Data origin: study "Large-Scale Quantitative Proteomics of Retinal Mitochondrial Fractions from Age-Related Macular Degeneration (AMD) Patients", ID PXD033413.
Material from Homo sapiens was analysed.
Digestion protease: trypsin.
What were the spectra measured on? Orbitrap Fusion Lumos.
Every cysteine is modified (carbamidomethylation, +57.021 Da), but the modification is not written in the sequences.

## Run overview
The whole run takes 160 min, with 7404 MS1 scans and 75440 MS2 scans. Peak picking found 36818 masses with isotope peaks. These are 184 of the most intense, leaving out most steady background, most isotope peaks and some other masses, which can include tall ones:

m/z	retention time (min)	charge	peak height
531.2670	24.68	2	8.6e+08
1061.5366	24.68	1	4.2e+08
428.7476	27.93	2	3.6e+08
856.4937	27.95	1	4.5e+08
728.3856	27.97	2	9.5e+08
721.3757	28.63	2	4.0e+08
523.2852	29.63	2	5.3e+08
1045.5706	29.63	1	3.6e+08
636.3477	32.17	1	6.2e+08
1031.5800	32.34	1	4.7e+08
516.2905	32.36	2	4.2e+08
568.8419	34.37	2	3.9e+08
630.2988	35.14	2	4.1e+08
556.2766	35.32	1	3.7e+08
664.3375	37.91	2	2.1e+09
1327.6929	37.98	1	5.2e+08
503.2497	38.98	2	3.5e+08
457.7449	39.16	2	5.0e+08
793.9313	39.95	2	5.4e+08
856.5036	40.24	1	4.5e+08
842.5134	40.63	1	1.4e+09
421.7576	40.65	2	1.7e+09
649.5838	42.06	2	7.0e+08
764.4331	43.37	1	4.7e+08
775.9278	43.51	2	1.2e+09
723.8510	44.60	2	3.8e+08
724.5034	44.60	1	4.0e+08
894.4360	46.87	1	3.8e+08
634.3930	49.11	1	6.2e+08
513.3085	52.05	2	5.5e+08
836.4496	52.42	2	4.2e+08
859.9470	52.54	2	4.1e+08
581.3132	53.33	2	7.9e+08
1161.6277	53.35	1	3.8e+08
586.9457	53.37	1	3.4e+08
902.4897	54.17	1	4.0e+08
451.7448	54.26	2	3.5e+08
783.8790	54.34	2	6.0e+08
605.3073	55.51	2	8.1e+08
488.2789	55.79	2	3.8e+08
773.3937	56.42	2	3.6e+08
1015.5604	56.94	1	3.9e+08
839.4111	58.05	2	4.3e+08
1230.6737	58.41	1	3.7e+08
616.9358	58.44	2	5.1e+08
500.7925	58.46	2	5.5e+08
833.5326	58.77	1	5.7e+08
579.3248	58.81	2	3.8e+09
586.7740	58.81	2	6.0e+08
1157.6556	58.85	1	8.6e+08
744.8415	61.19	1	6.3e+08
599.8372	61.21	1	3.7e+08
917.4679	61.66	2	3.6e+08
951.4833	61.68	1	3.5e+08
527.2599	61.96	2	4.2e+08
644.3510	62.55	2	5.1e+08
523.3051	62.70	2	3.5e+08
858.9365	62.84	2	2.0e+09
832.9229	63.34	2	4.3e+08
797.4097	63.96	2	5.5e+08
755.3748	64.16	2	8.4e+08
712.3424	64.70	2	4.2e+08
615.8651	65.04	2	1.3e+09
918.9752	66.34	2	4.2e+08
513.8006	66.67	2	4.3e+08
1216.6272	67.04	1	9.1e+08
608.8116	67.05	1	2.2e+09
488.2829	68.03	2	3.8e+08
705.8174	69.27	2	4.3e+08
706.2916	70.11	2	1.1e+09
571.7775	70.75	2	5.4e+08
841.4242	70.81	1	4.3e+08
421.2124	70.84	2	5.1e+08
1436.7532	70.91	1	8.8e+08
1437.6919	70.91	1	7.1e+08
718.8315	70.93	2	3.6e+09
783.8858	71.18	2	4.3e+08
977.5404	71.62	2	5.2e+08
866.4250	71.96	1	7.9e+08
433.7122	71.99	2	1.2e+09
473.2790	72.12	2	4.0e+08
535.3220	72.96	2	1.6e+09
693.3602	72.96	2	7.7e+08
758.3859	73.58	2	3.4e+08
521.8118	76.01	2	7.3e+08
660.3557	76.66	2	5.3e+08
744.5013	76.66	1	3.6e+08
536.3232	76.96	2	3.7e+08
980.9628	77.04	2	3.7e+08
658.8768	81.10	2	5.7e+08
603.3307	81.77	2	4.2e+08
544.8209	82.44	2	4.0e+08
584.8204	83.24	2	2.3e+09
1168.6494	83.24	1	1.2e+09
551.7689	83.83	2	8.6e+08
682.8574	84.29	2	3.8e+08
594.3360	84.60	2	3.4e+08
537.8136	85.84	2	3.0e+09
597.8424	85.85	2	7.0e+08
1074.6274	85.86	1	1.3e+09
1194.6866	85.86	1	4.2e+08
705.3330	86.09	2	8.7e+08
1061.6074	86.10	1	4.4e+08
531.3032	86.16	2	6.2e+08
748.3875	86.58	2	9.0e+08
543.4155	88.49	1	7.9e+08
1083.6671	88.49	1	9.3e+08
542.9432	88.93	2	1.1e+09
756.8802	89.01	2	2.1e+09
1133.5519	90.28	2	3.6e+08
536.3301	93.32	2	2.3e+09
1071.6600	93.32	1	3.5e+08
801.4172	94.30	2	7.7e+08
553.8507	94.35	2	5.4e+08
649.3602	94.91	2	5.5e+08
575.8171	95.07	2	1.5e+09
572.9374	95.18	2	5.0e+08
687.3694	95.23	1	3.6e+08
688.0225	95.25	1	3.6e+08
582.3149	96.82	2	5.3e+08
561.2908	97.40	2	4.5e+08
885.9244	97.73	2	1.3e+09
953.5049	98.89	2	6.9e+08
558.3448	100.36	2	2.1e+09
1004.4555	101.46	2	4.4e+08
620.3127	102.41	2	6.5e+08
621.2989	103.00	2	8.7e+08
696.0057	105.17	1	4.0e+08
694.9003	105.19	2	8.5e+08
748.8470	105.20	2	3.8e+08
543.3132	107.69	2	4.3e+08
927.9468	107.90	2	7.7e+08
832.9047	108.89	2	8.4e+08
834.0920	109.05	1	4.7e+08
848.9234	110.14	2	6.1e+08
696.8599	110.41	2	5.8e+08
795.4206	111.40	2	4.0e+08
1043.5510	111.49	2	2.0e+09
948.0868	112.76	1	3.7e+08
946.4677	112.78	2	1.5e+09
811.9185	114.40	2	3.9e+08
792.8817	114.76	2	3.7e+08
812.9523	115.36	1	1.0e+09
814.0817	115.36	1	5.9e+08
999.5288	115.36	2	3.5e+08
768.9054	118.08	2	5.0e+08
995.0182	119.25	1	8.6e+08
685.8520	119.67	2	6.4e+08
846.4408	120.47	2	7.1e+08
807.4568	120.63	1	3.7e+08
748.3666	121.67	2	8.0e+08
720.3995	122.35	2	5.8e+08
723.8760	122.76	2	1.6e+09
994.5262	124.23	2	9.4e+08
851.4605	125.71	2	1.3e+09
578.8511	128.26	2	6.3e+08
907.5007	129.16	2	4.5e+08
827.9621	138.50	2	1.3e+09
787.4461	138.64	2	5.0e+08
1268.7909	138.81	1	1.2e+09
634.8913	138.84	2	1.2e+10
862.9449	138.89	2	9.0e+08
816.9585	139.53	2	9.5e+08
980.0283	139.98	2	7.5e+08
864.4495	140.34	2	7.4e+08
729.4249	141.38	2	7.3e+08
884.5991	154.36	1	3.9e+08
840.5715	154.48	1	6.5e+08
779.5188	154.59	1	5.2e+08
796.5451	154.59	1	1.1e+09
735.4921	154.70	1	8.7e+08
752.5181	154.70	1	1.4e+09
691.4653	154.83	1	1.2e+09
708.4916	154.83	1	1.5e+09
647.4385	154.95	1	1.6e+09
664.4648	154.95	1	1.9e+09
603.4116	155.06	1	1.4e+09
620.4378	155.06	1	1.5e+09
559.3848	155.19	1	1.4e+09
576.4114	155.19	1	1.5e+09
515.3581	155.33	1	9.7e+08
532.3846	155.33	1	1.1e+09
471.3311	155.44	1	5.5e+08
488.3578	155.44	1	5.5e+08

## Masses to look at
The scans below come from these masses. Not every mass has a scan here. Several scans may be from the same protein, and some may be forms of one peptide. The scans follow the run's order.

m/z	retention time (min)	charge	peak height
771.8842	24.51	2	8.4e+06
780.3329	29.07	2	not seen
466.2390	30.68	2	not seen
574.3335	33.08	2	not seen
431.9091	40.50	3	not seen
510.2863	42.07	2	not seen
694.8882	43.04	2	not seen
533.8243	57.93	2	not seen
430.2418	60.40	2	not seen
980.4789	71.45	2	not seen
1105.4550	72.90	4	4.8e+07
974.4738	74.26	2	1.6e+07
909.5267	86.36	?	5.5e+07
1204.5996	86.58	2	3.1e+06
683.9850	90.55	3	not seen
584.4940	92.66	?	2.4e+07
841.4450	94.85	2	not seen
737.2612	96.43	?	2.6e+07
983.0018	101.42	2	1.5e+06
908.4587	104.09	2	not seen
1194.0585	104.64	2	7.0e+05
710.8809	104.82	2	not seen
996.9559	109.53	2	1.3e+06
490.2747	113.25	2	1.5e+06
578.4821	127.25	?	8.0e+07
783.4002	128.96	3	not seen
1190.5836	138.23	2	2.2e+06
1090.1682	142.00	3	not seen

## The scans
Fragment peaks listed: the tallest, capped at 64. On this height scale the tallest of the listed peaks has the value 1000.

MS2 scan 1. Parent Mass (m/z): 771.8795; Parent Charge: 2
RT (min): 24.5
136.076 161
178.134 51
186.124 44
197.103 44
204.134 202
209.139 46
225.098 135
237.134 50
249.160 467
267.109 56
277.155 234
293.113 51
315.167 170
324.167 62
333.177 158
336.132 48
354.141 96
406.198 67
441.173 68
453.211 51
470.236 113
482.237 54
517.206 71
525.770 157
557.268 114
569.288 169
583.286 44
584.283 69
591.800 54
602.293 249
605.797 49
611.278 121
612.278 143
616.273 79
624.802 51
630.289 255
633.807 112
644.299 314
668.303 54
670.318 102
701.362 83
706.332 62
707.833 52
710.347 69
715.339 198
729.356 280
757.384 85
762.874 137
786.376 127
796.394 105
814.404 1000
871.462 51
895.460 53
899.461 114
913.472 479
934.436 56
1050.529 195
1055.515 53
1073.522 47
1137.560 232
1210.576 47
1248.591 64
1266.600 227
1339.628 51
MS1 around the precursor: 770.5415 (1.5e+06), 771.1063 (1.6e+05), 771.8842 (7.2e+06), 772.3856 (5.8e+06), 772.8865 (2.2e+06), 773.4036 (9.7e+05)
Assigned peaks:
- 204.134: y2 +GK
- 333.177: y3 +E
- 470.236: y4 +H
- 557.268: y5 +S
- 644.299: y6 +S
- 757.384: y7 +I
- 814.404: y8 +G
- 913.472: y9 +V
- 1050.529: y10 +H
- 525.770: y10^2
- 1137.560: y11 +S
- 569.288: y11^2
- 1266.600: y12 +E
- 633.807: y12^2
- 715.339: y13^2 +Y
- 277.155: b2 +IY
- 406.198: b3 +E
- 630.289: b5 +SH
- 729.356: b6 +V
- 786.376: b7 +G
- 899.461: b8 +I
- 1073.522: b10 +SS
- 1210.576: b11 +H
- 605.797: b11^2
- 1339.628: b12 +E
- 670.318: b12^2
- 186.124: y2-H2O
- 315.167: y3-H2O
- 453.211: y4-NH3
- 796.394: y8-H2O
- 895.460: y9-H2O
- 1248.591: y12-H2O
- 624.802: y12-H2O^2
- 706.332: y13-H2O^2
- 612.278: b5-H2O
- 1055.515: b10-H2O
- 249.160: a2
- 602.293: a5
- 701.362: a6
- 871.462: a8
- 762.874: prec-H2O^2
- 197.103: int. SH-CO
- 209.139: int. HV-CO
- 225.098: int. SH
- 237.134: int. HV
- 267.109: int. HE
- 293.113: int. YE
- 324.167: int. SHV
- 336.132: int. ESH-H2O
- 354.141: int. ESH
- 441.173: int. SSHE
- 517.206: int. YESH
- 136.076: imm(Y)
Candidates:
* IYESHVGISSHEGK [99%]

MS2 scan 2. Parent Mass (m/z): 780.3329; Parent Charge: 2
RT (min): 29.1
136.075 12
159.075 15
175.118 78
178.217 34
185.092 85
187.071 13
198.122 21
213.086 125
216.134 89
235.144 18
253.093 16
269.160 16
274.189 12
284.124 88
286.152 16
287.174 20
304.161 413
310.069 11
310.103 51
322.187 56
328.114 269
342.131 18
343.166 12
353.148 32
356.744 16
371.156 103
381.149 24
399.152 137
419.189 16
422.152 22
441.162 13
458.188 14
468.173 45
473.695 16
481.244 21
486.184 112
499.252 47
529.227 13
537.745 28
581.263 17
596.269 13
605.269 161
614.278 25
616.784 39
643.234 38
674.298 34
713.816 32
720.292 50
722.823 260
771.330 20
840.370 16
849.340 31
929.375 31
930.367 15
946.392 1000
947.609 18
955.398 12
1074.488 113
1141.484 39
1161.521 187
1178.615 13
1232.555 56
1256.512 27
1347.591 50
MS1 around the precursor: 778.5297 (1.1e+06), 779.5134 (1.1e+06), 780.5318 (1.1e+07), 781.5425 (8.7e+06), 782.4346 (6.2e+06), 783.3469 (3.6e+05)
Assigned peaks:
- 175.118: y1 +R
- 304.161: y2 +E
- 419.189: y3 +D
- 605.269: y4 +W
- 720.292: y5 +D
- 849.340: y6 +E
- 946.392: y7 +P
- 473.695: y7^2
- 1074.488: y8 +K
- 537.745: y8^2
- 1161.521: y9 +S
- 581.263: y9^2
- 1232.555: y10 +A
- 616.784: y10^2
- 1347.591: y11 +D
- 674.298: y11^2
- 722.823: y12^2 +P
- 213.086: b2 +DP
- 328.114: b3 +D
- 399.152: b4 +A
- 486.184: b5 +S
- 614.278: b6 +K
- 840.370: b8 +PE
- 955.398: b9 +D
- 1141.484: b10 +W
- 1256.512: b11 +D
- 286.152: y2-H2O
- 929.375: y7-NH3
- 713.816: y12-H2O^2
- 310.103: b3-H2O
- 468.173: b5-H2O
- 596.269: b6-H2O
- 185.092: a2
- 371.156: a4
- 458.188: a5
- 771.330: prec-H2O^2
- 159.075: int. AS
- 187.071: int. DA
- 198.122: int. SK-H2O
- 216.134: int. SK
- 269.160: int. ASK-H2O
- 284.124: int. PDA
- 287.174: int. ASK
- 342.131: int. PED
- 499.252: int. PDASK
- 643.234: int. PEDWD
Candidates:
* DPDASKPEDWDER [99%]

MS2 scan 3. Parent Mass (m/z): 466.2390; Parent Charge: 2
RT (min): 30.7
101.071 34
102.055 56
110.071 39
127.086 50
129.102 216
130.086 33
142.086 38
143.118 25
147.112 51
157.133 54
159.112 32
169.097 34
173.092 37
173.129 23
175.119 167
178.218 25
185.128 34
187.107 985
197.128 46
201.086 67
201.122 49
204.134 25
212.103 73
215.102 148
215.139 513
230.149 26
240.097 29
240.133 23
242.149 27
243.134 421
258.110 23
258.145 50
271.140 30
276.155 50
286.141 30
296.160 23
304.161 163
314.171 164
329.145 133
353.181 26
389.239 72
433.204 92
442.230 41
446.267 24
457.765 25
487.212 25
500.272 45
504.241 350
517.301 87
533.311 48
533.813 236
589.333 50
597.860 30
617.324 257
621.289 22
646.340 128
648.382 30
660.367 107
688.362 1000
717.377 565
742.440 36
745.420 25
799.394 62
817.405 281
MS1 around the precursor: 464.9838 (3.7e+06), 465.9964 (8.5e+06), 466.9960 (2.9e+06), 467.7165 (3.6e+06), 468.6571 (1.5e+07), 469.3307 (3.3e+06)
Assigned peaks:
- 147.112: y1 +K
- 276.155: y2 +E
- 389.239: y3 +L
- 517.301: y4 +Q
- 646.340: y5 +E
- 717.377: y6 +A
- 215.102: b2 +DV
- 286.141: b3 +A
- 129.102: y1-H2O
- 130.086: y1-NH3
- 500.272: y4-NH3
- 187.107: a2
- 258.145: a3
- 329.145: int. AEQ
- 442.230: int. AEQL
- 101.071: imm(Q)
- 102.055: imm(E)
Candidates:
* DVAEQLEK [99%]
Another precursor seems to contribute: LEALAEER (2+, m/z 465.75): y1 175.119, b2 243.134, y2 304.161, b3 314.171, y3 433.204, y4 504.241, y5 617.324, y6 688.362, y7 817.405

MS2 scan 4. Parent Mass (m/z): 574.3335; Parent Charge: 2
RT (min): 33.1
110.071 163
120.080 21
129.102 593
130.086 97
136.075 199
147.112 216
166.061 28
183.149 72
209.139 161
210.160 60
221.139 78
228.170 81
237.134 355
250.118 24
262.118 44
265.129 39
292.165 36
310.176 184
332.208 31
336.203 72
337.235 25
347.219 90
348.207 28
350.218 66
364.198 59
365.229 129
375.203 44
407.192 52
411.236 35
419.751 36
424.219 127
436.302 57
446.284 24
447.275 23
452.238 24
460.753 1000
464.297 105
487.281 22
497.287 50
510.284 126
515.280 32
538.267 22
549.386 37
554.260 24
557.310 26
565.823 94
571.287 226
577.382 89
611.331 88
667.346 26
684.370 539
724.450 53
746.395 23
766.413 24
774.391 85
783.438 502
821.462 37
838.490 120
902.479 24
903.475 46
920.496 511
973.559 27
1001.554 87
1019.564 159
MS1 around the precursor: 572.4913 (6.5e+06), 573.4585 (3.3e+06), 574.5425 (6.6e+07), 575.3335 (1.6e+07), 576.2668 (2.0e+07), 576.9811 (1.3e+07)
Assigned peaks:
- 147.112: y1 +K
- 310.176: y2 +Y
- 424.219: y3 +N
- 571.287: y4 +F
- 684.370: y5 +I
- 783.438: y6 +V
- 920.496: y7 +H
- 460.753: y7^2
- 1019.564: y8 +V
- 510.284: y8^2
- 228.170: b2 +KV
- 365.229: b3 +H
- 464.297: b4 +V
- 577.382: b5 +I
- 724.450: b6 +F
- 838.490: b7 +N
- 419.751: b7^2
- 1001.554: b8 +Y
- 129.102: y1-H2O
- 130.086: y1-NH3
- 292.165: y2-H2O
- 407.192: y3-NH3
- 554.260: y4-NH3
- 667.346: y5-NH3
- 766.413: y6-NH3
- 903.475: y7-NH3
- 452.238: y7-NH3^2
- 210.160: b2-H2O
- 347.219: b3-H2O
- 348.207: b3-NH3
- 446.284: b4-H2O
- 447.275: b4-NH3
- 821.462: b7-NH3
- 411.236: b7-NH3^2
- 337.235: a3
- 436.302: a4
- 549.386: a5
- 973.559: a8
- 565.823: prec-NH3^2
- 209.139: int. VH-CO
- 237.134: int. VH
- 262.118: int. FN
- 336.203: int. VHV
- 350.218: int. HVI
- 375.203: int. IFN
- 497.287: int. HVIF
- 538.267: int. IFNY
- 110.071: imm(H)
- 120.080: imm(F)
- 136.075: imm(Y)
Candidates:
* KVHVIFNYK [99%]

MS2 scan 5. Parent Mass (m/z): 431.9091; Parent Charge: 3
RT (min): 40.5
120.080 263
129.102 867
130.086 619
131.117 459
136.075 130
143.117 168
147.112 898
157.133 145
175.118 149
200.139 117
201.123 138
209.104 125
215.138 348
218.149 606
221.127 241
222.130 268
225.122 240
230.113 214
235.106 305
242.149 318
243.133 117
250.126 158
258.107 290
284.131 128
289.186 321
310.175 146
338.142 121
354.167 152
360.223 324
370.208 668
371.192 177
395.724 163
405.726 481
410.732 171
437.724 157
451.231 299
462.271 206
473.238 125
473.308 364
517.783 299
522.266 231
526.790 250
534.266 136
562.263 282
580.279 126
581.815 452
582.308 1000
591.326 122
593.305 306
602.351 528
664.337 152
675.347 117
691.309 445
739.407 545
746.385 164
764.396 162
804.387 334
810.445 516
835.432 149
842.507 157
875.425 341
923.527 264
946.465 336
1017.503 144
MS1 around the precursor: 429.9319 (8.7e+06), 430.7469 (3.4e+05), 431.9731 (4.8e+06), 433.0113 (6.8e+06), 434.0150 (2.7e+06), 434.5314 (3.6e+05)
Assigned peaks:
- 147.112: y1 +K
- 218.149: y2 +A
- 289.186: y3 +A
- 360.223: y4 +A
- 473.308: y5 +L
- 602.351: y6 +E
- 739.407: y7 +H
- 370.208: y7^2
- 810.445: y8 +A
- 405.726: y8^2
- 923.527: y9 +L
- 462.271: y9^2
- 526.790: y10^2 +E
- 242.149: b2 +IQ
- 371.192: b3 +E
- 129.102: y1-H2O
- 130.086: y1-NH3
- 200.139: y2-H2O
- 201.123: y2-NH3
- 517.783: y10-H2O^2
- 581.815: y11-H2O^2
- 582.308: y11-NH3^2
- 225.122: b2-NH3
- 354.167: b3-NH3
- 675.347: b6-NH3
- 804.387: b7-NH3
- 209.104: int. AH
- 215.138: int. EL-CO
- 230.113: int. QE-CO
- 243.133: int. EL
- 258.107: int. QE
- 338.142: int. AHE
- 451.231: int. ELAH
Candidates:
* IQELAHELAAAK [99%]

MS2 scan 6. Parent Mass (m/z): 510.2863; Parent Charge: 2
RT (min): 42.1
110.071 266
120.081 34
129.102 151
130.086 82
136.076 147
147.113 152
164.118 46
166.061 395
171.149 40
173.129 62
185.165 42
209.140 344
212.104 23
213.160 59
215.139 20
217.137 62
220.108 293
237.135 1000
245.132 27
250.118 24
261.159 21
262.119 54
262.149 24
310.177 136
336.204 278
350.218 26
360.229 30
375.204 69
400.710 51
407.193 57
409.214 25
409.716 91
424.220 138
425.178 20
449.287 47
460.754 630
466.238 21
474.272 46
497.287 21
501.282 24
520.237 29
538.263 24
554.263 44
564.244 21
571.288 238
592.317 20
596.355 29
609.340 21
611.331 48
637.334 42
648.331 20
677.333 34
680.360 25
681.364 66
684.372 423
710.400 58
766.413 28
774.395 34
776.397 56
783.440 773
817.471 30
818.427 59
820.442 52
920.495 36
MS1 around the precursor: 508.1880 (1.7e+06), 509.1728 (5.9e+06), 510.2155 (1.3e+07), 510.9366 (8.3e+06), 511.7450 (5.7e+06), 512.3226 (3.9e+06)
Compared with scan 4, this peptide measures about 128.09 Da lighter. Recurring here: that scan's y1, y2, y3, y4, y5, y6, y7 and y7^2. Shifted by that mass: that scan's b3 to 237.135 (b2 here), b4 to 336.204 (b3 here), b5 to 449.287 (b4 here), b6 to 596.355 (b5 here), b7 to 710.400 (b6 here).
Assigned peaks:
- 147.113: y1 +K
- 310.177: y2 +Y
- 424.220: y3 +N
- 571.288: y4 +F
- 684.372: y5 +I
- 783.440: y6 +V
- 920.495: y7 +H
- 460.754: y7^2
- 237.135: b2 +VH
- 336.204: b3 +V
- 449.287: b4 +I
- 596.355: b5 +F
- 710.400: b6 +N
- 129.102: y1-H2O
- 130.086: y1-NH3
- 407.193: y3-NH3
- 554.263: y4-NH3
- 766.413: y6-NH3
- 209.140: a2
- 501.282: prec-H2O^2
- 185.165: int. VI-CO
- 213.160: int. VI
- 261.159: int. IF
- 262.119: int. FN
- 350.218: int. HVI
- 360.229: int. VIF
- 375.204: int. IFN
- 474.272: int. VIFN
- 497.287: int. HVIF
- 538.263: int. IFNY
- 110.071: imm(H)
- 120.081: imm(F)
- 136.076: imm(Y)
Candidates:
* VHVIFNYK [99%]

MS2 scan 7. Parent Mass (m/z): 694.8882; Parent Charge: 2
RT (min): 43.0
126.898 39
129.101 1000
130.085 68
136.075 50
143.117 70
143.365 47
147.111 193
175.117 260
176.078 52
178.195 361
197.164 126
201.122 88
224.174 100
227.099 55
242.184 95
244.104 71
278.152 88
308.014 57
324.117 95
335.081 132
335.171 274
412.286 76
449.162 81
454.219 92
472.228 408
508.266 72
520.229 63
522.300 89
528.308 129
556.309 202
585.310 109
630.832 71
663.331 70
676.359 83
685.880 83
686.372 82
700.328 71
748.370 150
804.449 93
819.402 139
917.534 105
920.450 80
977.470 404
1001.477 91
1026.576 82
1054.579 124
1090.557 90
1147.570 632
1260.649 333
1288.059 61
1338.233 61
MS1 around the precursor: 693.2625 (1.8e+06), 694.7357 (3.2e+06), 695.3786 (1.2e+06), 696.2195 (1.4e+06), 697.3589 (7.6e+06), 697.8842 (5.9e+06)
Assigned peaks:
- 147.111: y1 +K
- 278.152: y2 +M
- 335.171: y3 +G
- 472.228: y4 +H
- 585.310: y5 +I
- 748.370: y6 +Y
- 819.402: y7 +A
- 920.450: y8 +T
- 977.470: y9 +G
- 1090.557: y10 +L
- 1147.570: y11 +G
- 1260.649: y12 +L
- 630.832: y12^2
- 242.184: b2 +KL
- 412.286: b4 +GL
- 804.449: b8
- 917.534: b9 +I
- 1054.579: b10 +H
- 556.309: b11^2 +G
- 129.101: y1-H2O
- 130.085: y1-NH3
- 454.219: y4-H2O
- 224.174: b2-H2O
- 685.880: prec-H2O^2
- 686.372: prec-NH3^2
- 136.075: imm(Y)
Candidates:
* KLGLGTAYIHGMK [99%]

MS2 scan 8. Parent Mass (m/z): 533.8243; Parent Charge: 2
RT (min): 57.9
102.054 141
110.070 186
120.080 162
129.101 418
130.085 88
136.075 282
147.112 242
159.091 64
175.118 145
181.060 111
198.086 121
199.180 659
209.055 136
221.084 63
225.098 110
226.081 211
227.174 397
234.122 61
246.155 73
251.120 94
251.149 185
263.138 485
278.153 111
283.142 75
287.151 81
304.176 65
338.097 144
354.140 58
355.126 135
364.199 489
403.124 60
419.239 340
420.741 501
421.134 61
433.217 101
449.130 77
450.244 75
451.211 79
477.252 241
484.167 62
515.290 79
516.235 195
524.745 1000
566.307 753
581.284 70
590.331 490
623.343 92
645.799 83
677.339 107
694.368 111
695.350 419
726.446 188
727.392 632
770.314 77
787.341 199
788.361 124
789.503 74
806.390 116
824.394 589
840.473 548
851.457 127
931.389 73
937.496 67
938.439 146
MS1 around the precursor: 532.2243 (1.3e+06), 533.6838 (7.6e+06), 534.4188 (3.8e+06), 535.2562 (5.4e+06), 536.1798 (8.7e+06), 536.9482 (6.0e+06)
Assigned peaks:
- 147.112: y1 +K
- 278.153: y2 +M
- 477.252: y4 +AQ
- 590.331: y5 +L
- 727.392: y6 +H
- 364.199: y6^2
- 840.473: y7 +I
- 420.741: y7^2
- 227.174: b2 +LI
- 789.503: b7
- 129.101: y1-H2O
- 130.085: y1-NH3
- 199.180: a2
- 450.244: int. HLAQ
- 110.070: imm(H)
Candidates:
* LIIHLAQMK [99%]

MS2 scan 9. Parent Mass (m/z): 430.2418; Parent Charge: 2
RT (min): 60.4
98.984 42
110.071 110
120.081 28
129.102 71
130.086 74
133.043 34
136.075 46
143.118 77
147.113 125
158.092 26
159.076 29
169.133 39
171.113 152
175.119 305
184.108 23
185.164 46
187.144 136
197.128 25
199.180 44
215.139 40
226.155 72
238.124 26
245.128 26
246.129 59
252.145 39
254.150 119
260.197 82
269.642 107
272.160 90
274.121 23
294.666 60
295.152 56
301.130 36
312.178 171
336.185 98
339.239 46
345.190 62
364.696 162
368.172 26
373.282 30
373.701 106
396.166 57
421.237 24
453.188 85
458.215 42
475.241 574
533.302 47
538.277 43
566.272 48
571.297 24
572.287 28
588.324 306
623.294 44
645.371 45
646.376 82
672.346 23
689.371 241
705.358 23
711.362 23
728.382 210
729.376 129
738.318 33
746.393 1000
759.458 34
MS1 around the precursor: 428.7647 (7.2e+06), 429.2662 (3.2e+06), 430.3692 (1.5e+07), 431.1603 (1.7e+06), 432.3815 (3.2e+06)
Assigned peaks:
- 175.119: y1 +R
- 312.178: y2 +H
- 475.241: y3 +Y
- 588.324: y4 +L
- 294.666: y4^2
- 689.371: y5 +T
- 345.190: y5^2
- 746.393: y6 +G
- 373.701: y6^2
- 171.113: b2 +IG
- 272.160: b3 +T
- 158.092: y1-NH3
- 295.152: y2-NH3
- 458.215: y3-NH3
- 571.297: y4-NH3
- 672.346: y5-NH3
- 336.185: y5-H2O^2
- 728.382: y6-H2O
- 364.696: y6-H2O^2
- 254.150: b3-H2O
- 143.118: a2
- 421.237: prec-H2O^2
- 159.076: int. GT
- 187.144: int. TL-CO
- 197.128: int. TL-H2O
- 215.139: int. TL
- 301.130: int. YH
- 110.071: imm(H)
- 136.075: imm(Y)
Candidates:
* IGTLYHR [99%]

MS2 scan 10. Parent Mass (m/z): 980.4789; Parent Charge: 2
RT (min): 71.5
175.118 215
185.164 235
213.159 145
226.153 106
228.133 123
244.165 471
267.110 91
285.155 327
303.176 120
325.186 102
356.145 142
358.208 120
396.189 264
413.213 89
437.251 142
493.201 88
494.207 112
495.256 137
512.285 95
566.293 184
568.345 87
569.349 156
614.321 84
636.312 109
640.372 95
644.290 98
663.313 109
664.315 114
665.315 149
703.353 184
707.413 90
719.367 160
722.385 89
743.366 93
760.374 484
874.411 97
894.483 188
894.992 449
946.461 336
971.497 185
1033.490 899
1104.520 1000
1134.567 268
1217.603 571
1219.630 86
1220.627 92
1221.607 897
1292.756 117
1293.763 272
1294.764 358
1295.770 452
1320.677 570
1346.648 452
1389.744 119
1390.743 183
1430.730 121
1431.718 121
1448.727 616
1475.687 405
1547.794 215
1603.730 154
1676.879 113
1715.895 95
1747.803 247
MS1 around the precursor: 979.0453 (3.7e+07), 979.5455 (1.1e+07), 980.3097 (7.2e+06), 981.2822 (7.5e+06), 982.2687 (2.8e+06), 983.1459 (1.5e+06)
Assigned peaks:
- 175.118: y1 +R
- 437.251: y3 +YV
- 566.293: y4 +E
- 703.353: y5 +H
- 760.374: y6 +G
- 946.461: y7 +W
- 1033.490: y8 +S
- 1104.520: y9 +A
- 1217.603: y10 +L
- 1346.648: y11 +E
- 1475.687: y12 +E
- 1603.730: y13 +Q
- 1747.803: y15 +GS
- 874.411: y15^2
- 213.159: b2 +LV
- 614.321: b6
- 743.366: b7 +E
- 665.315: y11-NH3^2
- 185.164: a2
- 267.110: int. HE
Candidates:
* LVGSQEELASWGHEYVR [99%]
Another precursor seems to contribute: QGVQVQVSTSNISSLEGAR (2+, m/z 980.51): b3 285.155, y3 303.176, b4 413.213, b5 512.285, y7 719.367, y12 1221.607, y13 1320.677, y14 1448.727, y15 1547.794

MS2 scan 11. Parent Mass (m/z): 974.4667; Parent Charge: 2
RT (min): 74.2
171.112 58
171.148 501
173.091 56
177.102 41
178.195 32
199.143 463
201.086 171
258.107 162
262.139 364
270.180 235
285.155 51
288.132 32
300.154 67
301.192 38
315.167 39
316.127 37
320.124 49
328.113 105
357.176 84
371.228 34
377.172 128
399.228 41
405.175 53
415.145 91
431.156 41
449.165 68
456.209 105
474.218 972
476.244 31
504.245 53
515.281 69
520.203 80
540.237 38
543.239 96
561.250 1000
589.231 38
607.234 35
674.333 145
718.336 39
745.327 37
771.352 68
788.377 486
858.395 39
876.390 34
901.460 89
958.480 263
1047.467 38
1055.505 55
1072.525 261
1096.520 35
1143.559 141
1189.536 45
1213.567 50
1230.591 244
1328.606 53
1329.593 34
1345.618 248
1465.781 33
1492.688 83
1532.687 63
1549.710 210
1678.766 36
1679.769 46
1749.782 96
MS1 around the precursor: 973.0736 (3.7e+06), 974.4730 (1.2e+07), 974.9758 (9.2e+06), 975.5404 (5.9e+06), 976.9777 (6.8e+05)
Assigned peaks:
- 262.139: y2 +DK
- 474.218: y4 +PD
- 561.250: y5 +S
- 674.333: y6 +I
- 788.377: y7 +N
- 901.460: y8 +I
- 958.480: y9 +G
- 1072.525: y10 +N
- 1143.559: y11 +A
- 1230.591: y12 +S
- 1345.618: y13 +D
- 1492.688: y14 +F
- 1549.710: y15 +G
- 1749.782: y17 +AE
- 199.143: b2 +VV
- 270.180: b3 +A
- 718.336: b7
- 1047.467: b11
- 456.209: y4-H2O
- 543.239: y5-H2O
- 771.352: y7-NH3
- 1055.505: y10-NH3
- 1213.567: y12-NH3
- 1532.687: y15-NH3
- 858.395: b9-H2O
- 171.148: a2
- 171.112: int. VA
- 173.091: int. AE-CO
- 201.086: int. AE
- 258.107: int. AEG
- 285.155: int. NGI
- 300.154: int. VAE
- 315.167: int. NIS
- 320.124: int. GFD
- 328.113: int. PDD
- 357.176: int. VAEG
- 405.175: int. AEGF
- 415.145: int. SPDD
- 449.165: int. EGFD
Candidates:
* VVAEGFDSANGINISPDDK [99%]

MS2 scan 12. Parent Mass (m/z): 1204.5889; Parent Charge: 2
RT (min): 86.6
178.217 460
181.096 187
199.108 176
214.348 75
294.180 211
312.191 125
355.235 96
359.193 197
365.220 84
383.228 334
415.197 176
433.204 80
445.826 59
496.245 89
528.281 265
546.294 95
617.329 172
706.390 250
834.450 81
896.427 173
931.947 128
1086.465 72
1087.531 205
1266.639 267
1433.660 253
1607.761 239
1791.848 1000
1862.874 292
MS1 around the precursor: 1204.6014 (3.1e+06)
Assigned peaks:
- 359.193: y3 +PDK
- 496.245: y4 +H
- 706.390: y6 +PL
- 834.450: y7 +Q
- 1266.639: y11
- 1607.761: y14 +PED
- 1791.848: y16 +PS
- 896.427: y16^2
- 1862.874: y17 +A
- 931.947: y17^2
- 1087.531: y20^2 +PTI
- 433.204: b4
- 546.294: b5 +I
- 617.329: b6 +A
- 415.197: b4-H2O
- 528.281: b5-H2O
- 181.096: int. PT-H2O
- 199.108: int. PT
- 294.180: int. PTI-H2O
- 312.191: int. PTI
- 383.228: int. APTI
Candidates:
* YAPTIAPSPEDGFEVQPLHPDK [90%]

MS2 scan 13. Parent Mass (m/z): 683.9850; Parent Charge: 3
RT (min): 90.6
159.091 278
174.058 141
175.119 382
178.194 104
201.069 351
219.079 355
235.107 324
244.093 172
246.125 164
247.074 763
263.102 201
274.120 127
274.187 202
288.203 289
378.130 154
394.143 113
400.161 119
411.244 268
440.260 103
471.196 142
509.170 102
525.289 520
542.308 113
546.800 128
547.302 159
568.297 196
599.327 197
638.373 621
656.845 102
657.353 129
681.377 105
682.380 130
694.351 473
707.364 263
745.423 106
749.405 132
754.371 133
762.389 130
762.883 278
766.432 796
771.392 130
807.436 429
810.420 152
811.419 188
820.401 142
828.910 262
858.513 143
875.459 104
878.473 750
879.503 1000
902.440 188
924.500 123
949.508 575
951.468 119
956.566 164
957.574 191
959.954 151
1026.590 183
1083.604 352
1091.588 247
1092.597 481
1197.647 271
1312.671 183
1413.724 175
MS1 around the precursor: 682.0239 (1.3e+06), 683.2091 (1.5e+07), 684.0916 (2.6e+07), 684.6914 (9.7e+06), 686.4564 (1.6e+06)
Assigned peaks:
- 175.119: y1 +R
- 274.187: y2 +V
- 411.244: y3 +H
- 525.289: y4 +N
- 638.373: y5 +L
- 766.432: y6 +Q
- 440.260: y7^2 +L
- 1026.590: y8 +F
- 1083.604: y9 +G
- 542.308: y9^2
- 1197.647: y10 +N
- 599.327: y10^2
- 1312.671: y11 +D
- 656.845: y11^2
- 1413.724: y12 +T
- 707.364: y12^2
- 771.392: y13^2 +Q
- 828.910: y14^2 +D
- 902.440: y15^2 +F
- 959.954: y16^2 +D
- 247.074: b2 +MD
- 394.143: b3 +F
- 509.170: b4 +D
- 749.405: y6-NH3
- 762.389: y13-H2O^2
- 762.883: y13-NH3^2
- 820.401: y14-NH3^2
- 219.079: a2
- 235.107: int. DF-CO
- 244.093: int. DQ
- 263.102: int. DF
- 378.130: int. DFD
- 657.353: y11^2 13C
Candidates:
* MDFDQTDNGFLQLNHVR [99%]
Another precursor seems to contribute: KISSIQSIVPALEIANAHR (3+, m/z 683.06): y5 568.297, y6 681.377, y7 810.420, y10 1091.588

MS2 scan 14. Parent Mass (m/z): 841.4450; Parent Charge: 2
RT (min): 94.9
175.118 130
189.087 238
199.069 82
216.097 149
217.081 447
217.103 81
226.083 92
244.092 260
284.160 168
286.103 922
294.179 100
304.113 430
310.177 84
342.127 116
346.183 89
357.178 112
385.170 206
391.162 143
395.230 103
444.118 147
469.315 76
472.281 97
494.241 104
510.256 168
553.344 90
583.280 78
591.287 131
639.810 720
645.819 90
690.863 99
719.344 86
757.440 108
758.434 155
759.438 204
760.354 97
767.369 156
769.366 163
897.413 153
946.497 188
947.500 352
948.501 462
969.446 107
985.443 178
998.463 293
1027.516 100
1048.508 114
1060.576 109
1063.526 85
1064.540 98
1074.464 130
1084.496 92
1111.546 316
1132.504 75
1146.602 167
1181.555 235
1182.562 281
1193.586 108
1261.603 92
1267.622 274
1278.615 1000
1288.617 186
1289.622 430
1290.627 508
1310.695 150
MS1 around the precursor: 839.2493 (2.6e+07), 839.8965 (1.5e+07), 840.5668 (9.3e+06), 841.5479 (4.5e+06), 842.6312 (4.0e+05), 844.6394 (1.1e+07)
Assigned peaks:
- 175.118: y1 +R
- 346.183: y3 +NG
- 760.354: y7
- 897.413: y8 +H
- 998.463: y9 +T
- 1111.546: y10 +L
- 690.863: y13^2 +LGV
- 189.087: b2 +ST
- 1193.586: y11-NH3
- 284.160: b3-H2O
Candidates:
* STLLGVLTHGELDNGR [99%]

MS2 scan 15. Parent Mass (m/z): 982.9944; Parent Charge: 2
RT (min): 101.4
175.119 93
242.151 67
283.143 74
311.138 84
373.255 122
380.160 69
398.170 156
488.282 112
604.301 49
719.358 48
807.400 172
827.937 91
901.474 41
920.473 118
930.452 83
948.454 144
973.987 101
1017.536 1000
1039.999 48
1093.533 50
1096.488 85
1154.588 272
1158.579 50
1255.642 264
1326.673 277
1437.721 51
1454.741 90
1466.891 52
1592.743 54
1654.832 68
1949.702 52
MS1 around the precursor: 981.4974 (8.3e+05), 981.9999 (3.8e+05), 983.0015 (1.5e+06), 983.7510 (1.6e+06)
Assigned peaks:
- 175.119: y1 +R
- 373.255: y3 +VV
- 488.282: y4 +D
- 807.400: y7 +GFD
- 920.473: y8 +L
- 1017.536: y9 +P
- 1154.588: y10 +H
- 1255.642: y11 +T
- 1326.673: y12 +A
- 1454.741: y13 +Q
- 1654.832: y15 +SL
- 827.937: y15^2
- 901.474: y16^2 +F
- 311.138: b2 +YF
- 398.170: b3 +S
- 948.454: b8
- 1158.579: b10 +PL
- 1592.743: b14
- 1437.721: y13-NH3
- 719.358: y13-NH3^2
- 380.160: b3-H2O
- 930.452: b8-H2O
- 283.143: a2
- 973.987: prec-H2O^2
- 242.151: int. LQ
Candidates:
* YFSLQATHPLGFDDVVR [99%]

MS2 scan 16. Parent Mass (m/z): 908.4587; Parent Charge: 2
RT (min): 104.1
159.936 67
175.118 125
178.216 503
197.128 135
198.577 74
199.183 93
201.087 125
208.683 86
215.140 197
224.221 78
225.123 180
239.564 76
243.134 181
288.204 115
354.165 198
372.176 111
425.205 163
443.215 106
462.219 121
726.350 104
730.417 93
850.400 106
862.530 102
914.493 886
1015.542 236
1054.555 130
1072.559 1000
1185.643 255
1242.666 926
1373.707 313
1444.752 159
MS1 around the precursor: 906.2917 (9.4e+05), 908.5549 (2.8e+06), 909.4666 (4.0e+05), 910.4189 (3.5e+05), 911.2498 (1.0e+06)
Assigned peaks:
- 175.118: y1 +R
- 288.204: y2 +I
- 730.417: y6
- 914.493: y8 +PS
- 1015.542: y9 +T
- 1072.559: y10 +G
- 1185.643: y11 +L
- 1242.666: y12 +G
- 1373.707: y13 +M
- 1444.752: y14 +A
- 243.134: b2 +EL
- 372.176: b3 +E
- 443.215: b4 +A
- 1054.555: y10-H2O
- 225.123: b2-H2O
- 354.165: b3-H2O
- 425.205: b4-H2O
- 726.350: b7-H2O
- 215.140: a2
- 201.087: int. EA
Candidates:
* ELEAMGLGTPSEAIEIR [99%]

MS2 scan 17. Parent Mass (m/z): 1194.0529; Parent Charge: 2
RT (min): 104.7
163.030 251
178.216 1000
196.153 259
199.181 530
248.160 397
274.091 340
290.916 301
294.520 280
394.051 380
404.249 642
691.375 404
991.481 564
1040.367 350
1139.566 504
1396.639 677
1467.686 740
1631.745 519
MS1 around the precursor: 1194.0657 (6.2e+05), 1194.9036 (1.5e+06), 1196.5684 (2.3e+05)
Assigned peaks:
- 248.160: y2 +TK
- 404.249: y4 +GV
- 691.375: y6 +TW
- 1467.686: y13
- 991.481: b9
- 1396.639: b12 +EEF
- 199.181: a2
Candidates:
* LITNDEAYAEEFGNETWGVTK [90%]

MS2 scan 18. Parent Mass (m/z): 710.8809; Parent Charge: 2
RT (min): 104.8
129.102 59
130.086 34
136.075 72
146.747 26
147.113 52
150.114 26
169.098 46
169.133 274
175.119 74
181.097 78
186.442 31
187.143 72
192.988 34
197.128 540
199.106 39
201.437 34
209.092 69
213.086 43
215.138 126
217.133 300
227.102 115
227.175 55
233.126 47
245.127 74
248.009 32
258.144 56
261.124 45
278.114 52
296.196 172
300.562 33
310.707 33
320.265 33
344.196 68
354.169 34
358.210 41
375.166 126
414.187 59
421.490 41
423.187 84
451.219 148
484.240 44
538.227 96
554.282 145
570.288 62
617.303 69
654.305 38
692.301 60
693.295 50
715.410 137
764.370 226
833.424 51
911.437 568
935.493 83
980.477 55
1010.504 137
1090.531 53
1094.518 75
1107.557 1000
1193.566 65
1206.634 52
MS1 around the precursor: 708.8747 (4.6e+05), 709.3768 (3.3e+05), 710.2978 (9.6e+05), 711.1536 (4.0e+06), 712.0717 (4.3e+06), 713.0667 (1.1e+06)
Assigned peaks:
- 175.119: y1 +R
- 617.303: y5
- 764.370: y6 +F
- 911.437: y7 +F
- 1010.504: y8 +V
- 1107.557: y9 +P
- 554.282: y9^2
- 1206.634: y10 +V
- 215.138: b2 +IT
- 1090.531: y9-NH3
- 197.128: b2-H2O
- 296.196: b3-H2O
- 187.143: a2
- 344.196: int. PVF
Candidates:
* ITVPVFFNQAER [99%]

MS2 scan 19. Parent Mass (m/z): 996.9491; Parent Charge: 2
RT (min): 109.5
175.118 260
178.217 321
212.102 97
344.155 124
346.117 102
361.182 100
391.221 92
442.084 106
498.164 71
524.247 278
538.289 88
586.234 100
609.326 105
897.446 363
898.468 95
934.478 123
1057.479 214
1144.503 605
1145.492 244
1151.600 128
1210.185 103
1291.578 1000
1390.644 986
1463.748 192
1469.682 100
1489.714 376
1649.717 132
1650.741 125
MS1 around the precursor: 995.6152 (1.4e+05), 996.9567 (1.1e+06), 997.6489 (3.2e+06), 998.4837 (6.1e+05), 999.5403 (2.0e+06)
Assigned peaks:
- 175.118: y1 +R
- 524.247: y4 +SFD
- 897.446: y7 +PLY
- 1057.479: y8 +C
- 1144.503: y9 +S
- 1291.578: y10 +F
- 1390.644: y11 +V
- 1489.714: y12 +V
- 344.155: b4
- 212.102: b3-H2O
- 586.234: b6-NH3
- 346.117: int. ANC
Candidates:
* GTANCVVFSCPLYSFDR [99%]

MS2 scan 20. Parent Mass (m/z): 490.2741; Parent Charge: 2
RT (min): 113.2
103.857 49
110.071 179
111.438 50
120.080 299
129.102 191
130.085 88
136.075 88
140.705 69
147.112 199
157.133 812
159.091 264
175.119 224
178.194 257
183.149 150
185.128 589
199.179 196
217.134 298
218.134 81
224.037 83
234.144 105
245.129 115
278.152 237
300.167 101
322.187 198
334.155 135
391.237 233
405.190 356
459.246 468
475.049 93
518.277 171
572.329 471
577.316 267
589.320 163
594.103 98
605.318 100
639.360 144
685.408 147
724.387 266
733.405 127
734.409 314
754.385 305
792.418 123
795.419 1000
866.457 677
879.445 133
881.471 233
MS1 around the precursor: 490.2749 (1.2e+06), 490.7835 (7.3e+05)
Assigned peaks:
- 147.112: y1 +K
- 278.152: y2 +M
- 391.237: y3 +L
- 577.316: y4 +W
- 724.387: y5 +F
- 795.419: y6 +A
- 866.457: y7 +A
- 185.128: b2 +LA
- 129.102: y1-H2O
- 130.085: y1-NH3
- 157.133: a2
- 245.129: int. LM
- 334.155: int. FW
- 405.190: int. AFW
- 518.277: int. AFWL
- 120.080: imm(F)
- 159.091: imm(W)
Candidates:
* LAAFWLMK [99%]

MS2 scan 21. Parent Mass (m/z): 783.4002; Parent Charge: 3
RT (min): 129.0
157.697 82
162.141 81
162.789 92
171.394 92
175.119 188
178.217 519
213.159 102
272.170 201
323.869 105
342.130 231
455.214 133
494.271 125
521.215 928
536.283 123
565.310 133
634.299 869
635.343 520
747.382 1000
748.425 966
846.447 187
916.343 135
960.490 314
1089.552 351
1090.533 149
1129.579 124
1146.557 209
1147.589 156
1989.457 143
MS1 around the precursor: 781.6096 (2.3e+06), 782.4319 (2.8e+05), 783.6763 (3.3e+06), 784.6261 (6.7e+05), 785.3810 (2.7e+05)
Assigned peaks:
- 175.119: y1 +R
- 521.215: y4 +GCE
- 634.299: y5 +L
- 747.382: y6 +L
- 846.447: y7 +V
- 960.490: y8 +N
- 1146.557: y10 +GE
- 635.343: b6
- 748.425: b7 +L
- 1089.552: b10 +PED
- 536.283: b10-H2O^2
- 213.159: int. VL
- 342.130: int. PED
- 455.214: int. LPED
Candidates:
* VDGHLLLPEDLGENVLLGCER [99%]

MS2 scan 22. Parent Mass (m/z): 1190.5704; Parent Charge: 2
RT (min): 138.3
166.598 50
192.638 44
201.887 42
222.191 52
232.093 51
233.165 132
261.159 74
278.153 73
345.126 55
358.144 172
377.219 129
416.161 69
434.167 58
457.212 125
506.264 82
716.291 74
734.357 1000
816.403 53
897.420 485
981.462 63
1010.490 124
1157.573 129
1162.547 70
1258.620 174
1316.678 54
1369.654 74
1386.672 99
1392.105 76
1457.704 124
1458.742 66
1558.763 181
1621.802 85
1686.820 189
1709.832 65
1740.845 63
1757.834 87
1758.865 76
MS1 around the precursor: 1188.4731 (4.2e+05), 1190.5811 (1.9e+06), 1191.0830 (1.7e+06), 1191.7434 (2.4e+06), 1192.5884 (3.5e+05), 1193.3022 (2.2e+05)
Assigned peaks:
- 278.153: y2 +MK
- 377.219: y3 +V
- 506.264: y4 +E
- 734.357: y6 +PM
- 897.420: y7 +Y
- 1157.573: y9 +FI
- 1258.620: y10 +T
- 1386.672: y11 +Q
- 1457.704: y12 +A
- 1558.763: y13 +T
- 1686.820: y15 +GA
- 261.159: b2 +FI
- 1369.654: y11-NH3
- 1740.845: y16-NH3
- 233.165: a2
- 232.093: int. SGS
- 358.144: int. PME
- 457.212: int. PMEV
Candidates:
* FISGSMAGATAQTFIYPMEVMK [99%]

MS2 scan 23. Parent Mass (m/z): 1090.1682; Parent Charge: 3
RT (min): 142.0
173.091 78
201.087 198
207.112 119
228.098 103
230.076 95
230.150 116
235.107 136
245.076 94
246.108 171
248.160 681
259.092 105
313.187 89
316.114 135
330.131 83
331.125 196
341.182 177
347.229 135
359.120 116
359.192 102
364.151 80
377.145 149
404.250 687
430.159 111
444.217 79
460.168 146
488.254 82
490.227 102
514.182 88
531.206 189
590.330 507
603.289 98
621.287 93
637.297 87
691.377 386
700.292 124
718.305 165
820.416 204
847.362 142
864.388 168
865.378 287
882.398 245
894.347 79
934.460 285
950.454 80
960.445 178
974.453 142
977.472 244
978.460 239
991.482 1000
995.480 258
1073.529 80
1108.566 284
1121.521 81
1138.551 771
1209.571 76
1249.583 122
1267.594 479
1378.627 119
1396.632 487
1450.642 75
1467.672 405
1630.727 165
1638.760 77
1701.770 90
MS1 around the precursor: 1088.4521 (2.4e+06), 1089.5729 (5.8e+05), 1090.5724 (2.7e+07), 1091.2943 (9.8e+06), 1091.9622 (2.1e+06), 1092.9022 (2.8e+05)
Against scan 17, this peptide measures about 881.39 Da heavier. The peaks in common include that scan's y2, y4, y6 and y13.
Assigned peaks:
- 248.160: y2 +TK
- 347.229: y3 +V
- 404.250: y4 +G
- 590.330: y5 +W
- 691.377: y6 +T
- 820.416: y7 +E
- 934.460: y8 +N
- 991.482: y9 +G
- 1138.551: y10 +F
- 1267.594: y11 +E
- 1396.632: y12 +E
- 1467.672: y13 +A
- 1630.727: y14 +Y
- 1701.770: y15 +A
- 246.108: b3 +SGT
- 359.192: b4 +I
- 621.287: b6 +FD
- 882.398: b8 +NF
- 995.480: b9 +L
- 1108.566: b10 +I
- 1638.760: b15
- 230.150: y2-H2O
- 974.453: y9-NH3
- 1121.521: y10-NH3
- 1249.583: y11-H2O
- 1378.627: y12-H2O
- 1450.642: y13-NH3
- 228.098: b3-H2O
- 341.182: b4-H2O
- 488.254: b5-H2O
- 718.305: b7-NH3
- 864.388: b8-H2O
- 865.378: b8-NH3
- 977.472: b9-H2O
- 978.460: b9-NH3
- 173.091: int. EA-CO
- 201.087: int. EA
- 207.112: int. AY-CO
- 230.076: int. DN
- 235.107: int. AY
- 245.076: int. DE
- 259.092: int. EE
- 316.114: int. DEA
- 330.131: int. AEE
- 331.125: int. TND
- 359.120: int. NDE
- 364.151: int. EAY
- 377.145: int. FDN
- 430.159: int. NDEA
- 460.168: int. TNDE
- 490.227: int. IFDN
Candidates:
* SGTIFDNFLITNDEAYAEEFGNETWGVTK [99%]

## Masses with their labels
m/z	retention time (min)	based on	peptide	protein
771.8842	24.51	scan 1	IYESHVGISSHEGK	GBE1
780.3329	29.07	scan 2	DPDASKPEDWDER	CALR
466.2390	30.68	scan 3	DVAEQLEK	DPM1
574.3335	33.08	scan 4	KVHVIFNYK	CALR
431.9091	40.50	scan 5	IQELAHELAAAK	PEX14
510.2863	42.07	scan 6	VHVIFNYK	CALR
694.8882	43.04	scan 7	KLGLGTAYIHGMK	DPM1
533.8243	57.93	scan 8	LIIHLAQMK	P4HTM
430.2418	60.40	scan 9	IGTLYHR	PON2
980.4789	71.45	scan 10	LVGSQEELASWGHEYVR	PSMD2
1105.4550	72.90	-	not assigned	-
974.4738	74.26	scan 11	VVAEGFDSANGINISPDDK	PON2
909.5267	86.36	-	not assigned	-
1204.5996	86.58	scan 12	YAPTIAPSPEDGFEVQPLHPDK	SLC6A9
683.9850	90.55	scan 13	MDFDQTDNGFLQLNHVR	ACOX2
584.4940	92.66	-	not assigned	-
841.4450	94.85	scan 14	STLLGVLTHGELDNGR	GTPBP1
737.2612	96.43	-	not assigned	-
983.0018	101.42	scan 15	YFSLQATHPLGFDDVVR	AKAP10
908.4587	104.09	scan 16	ELEAMGLGTPSEAIEIR	a variant or close relative of TACC2
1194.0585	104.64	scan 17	LITNDEAYAEEFGNETWGVTK	CALR
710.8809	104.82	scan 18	ITVPVFFNQAER	HYOU1
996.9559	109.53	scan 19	GTANCVVFSCPLYSFDR	ITGA7
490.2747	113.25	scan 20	LAAFWLMK	RMDN1
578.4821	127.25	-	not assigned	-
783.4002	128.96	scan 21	VDGHLLLPEDLGENVLLGCER	CRB2
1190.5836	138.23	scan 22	FISGSMAGATAQTFIYPMEVMK	SLC25A24
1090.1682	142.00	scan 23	SGTIFDNFLITNDEAYAEEFGNETWGVTK	CALR

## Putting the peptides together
- Scans 2, 4, 6, 17 and 23: 5 peptides of Calreticulin (CALR, P27797). These scans cover residues 143-151, 210-222 and 323-351 of its 417 residues.
- Scans 3 and 7: 2 peptides of Dolichol-phosphate mannosyltransferase subunit 1 (DPM1, O60762). These scans cover residues 73-80 and 95-107 of its 260 residues.
- Scans 9 and 11: 2 peptides of Serum paraoxonase/arylesterase 2 (PON2, Q15165). These scans cover residues 214-232 and 342-348 of its 354 residues.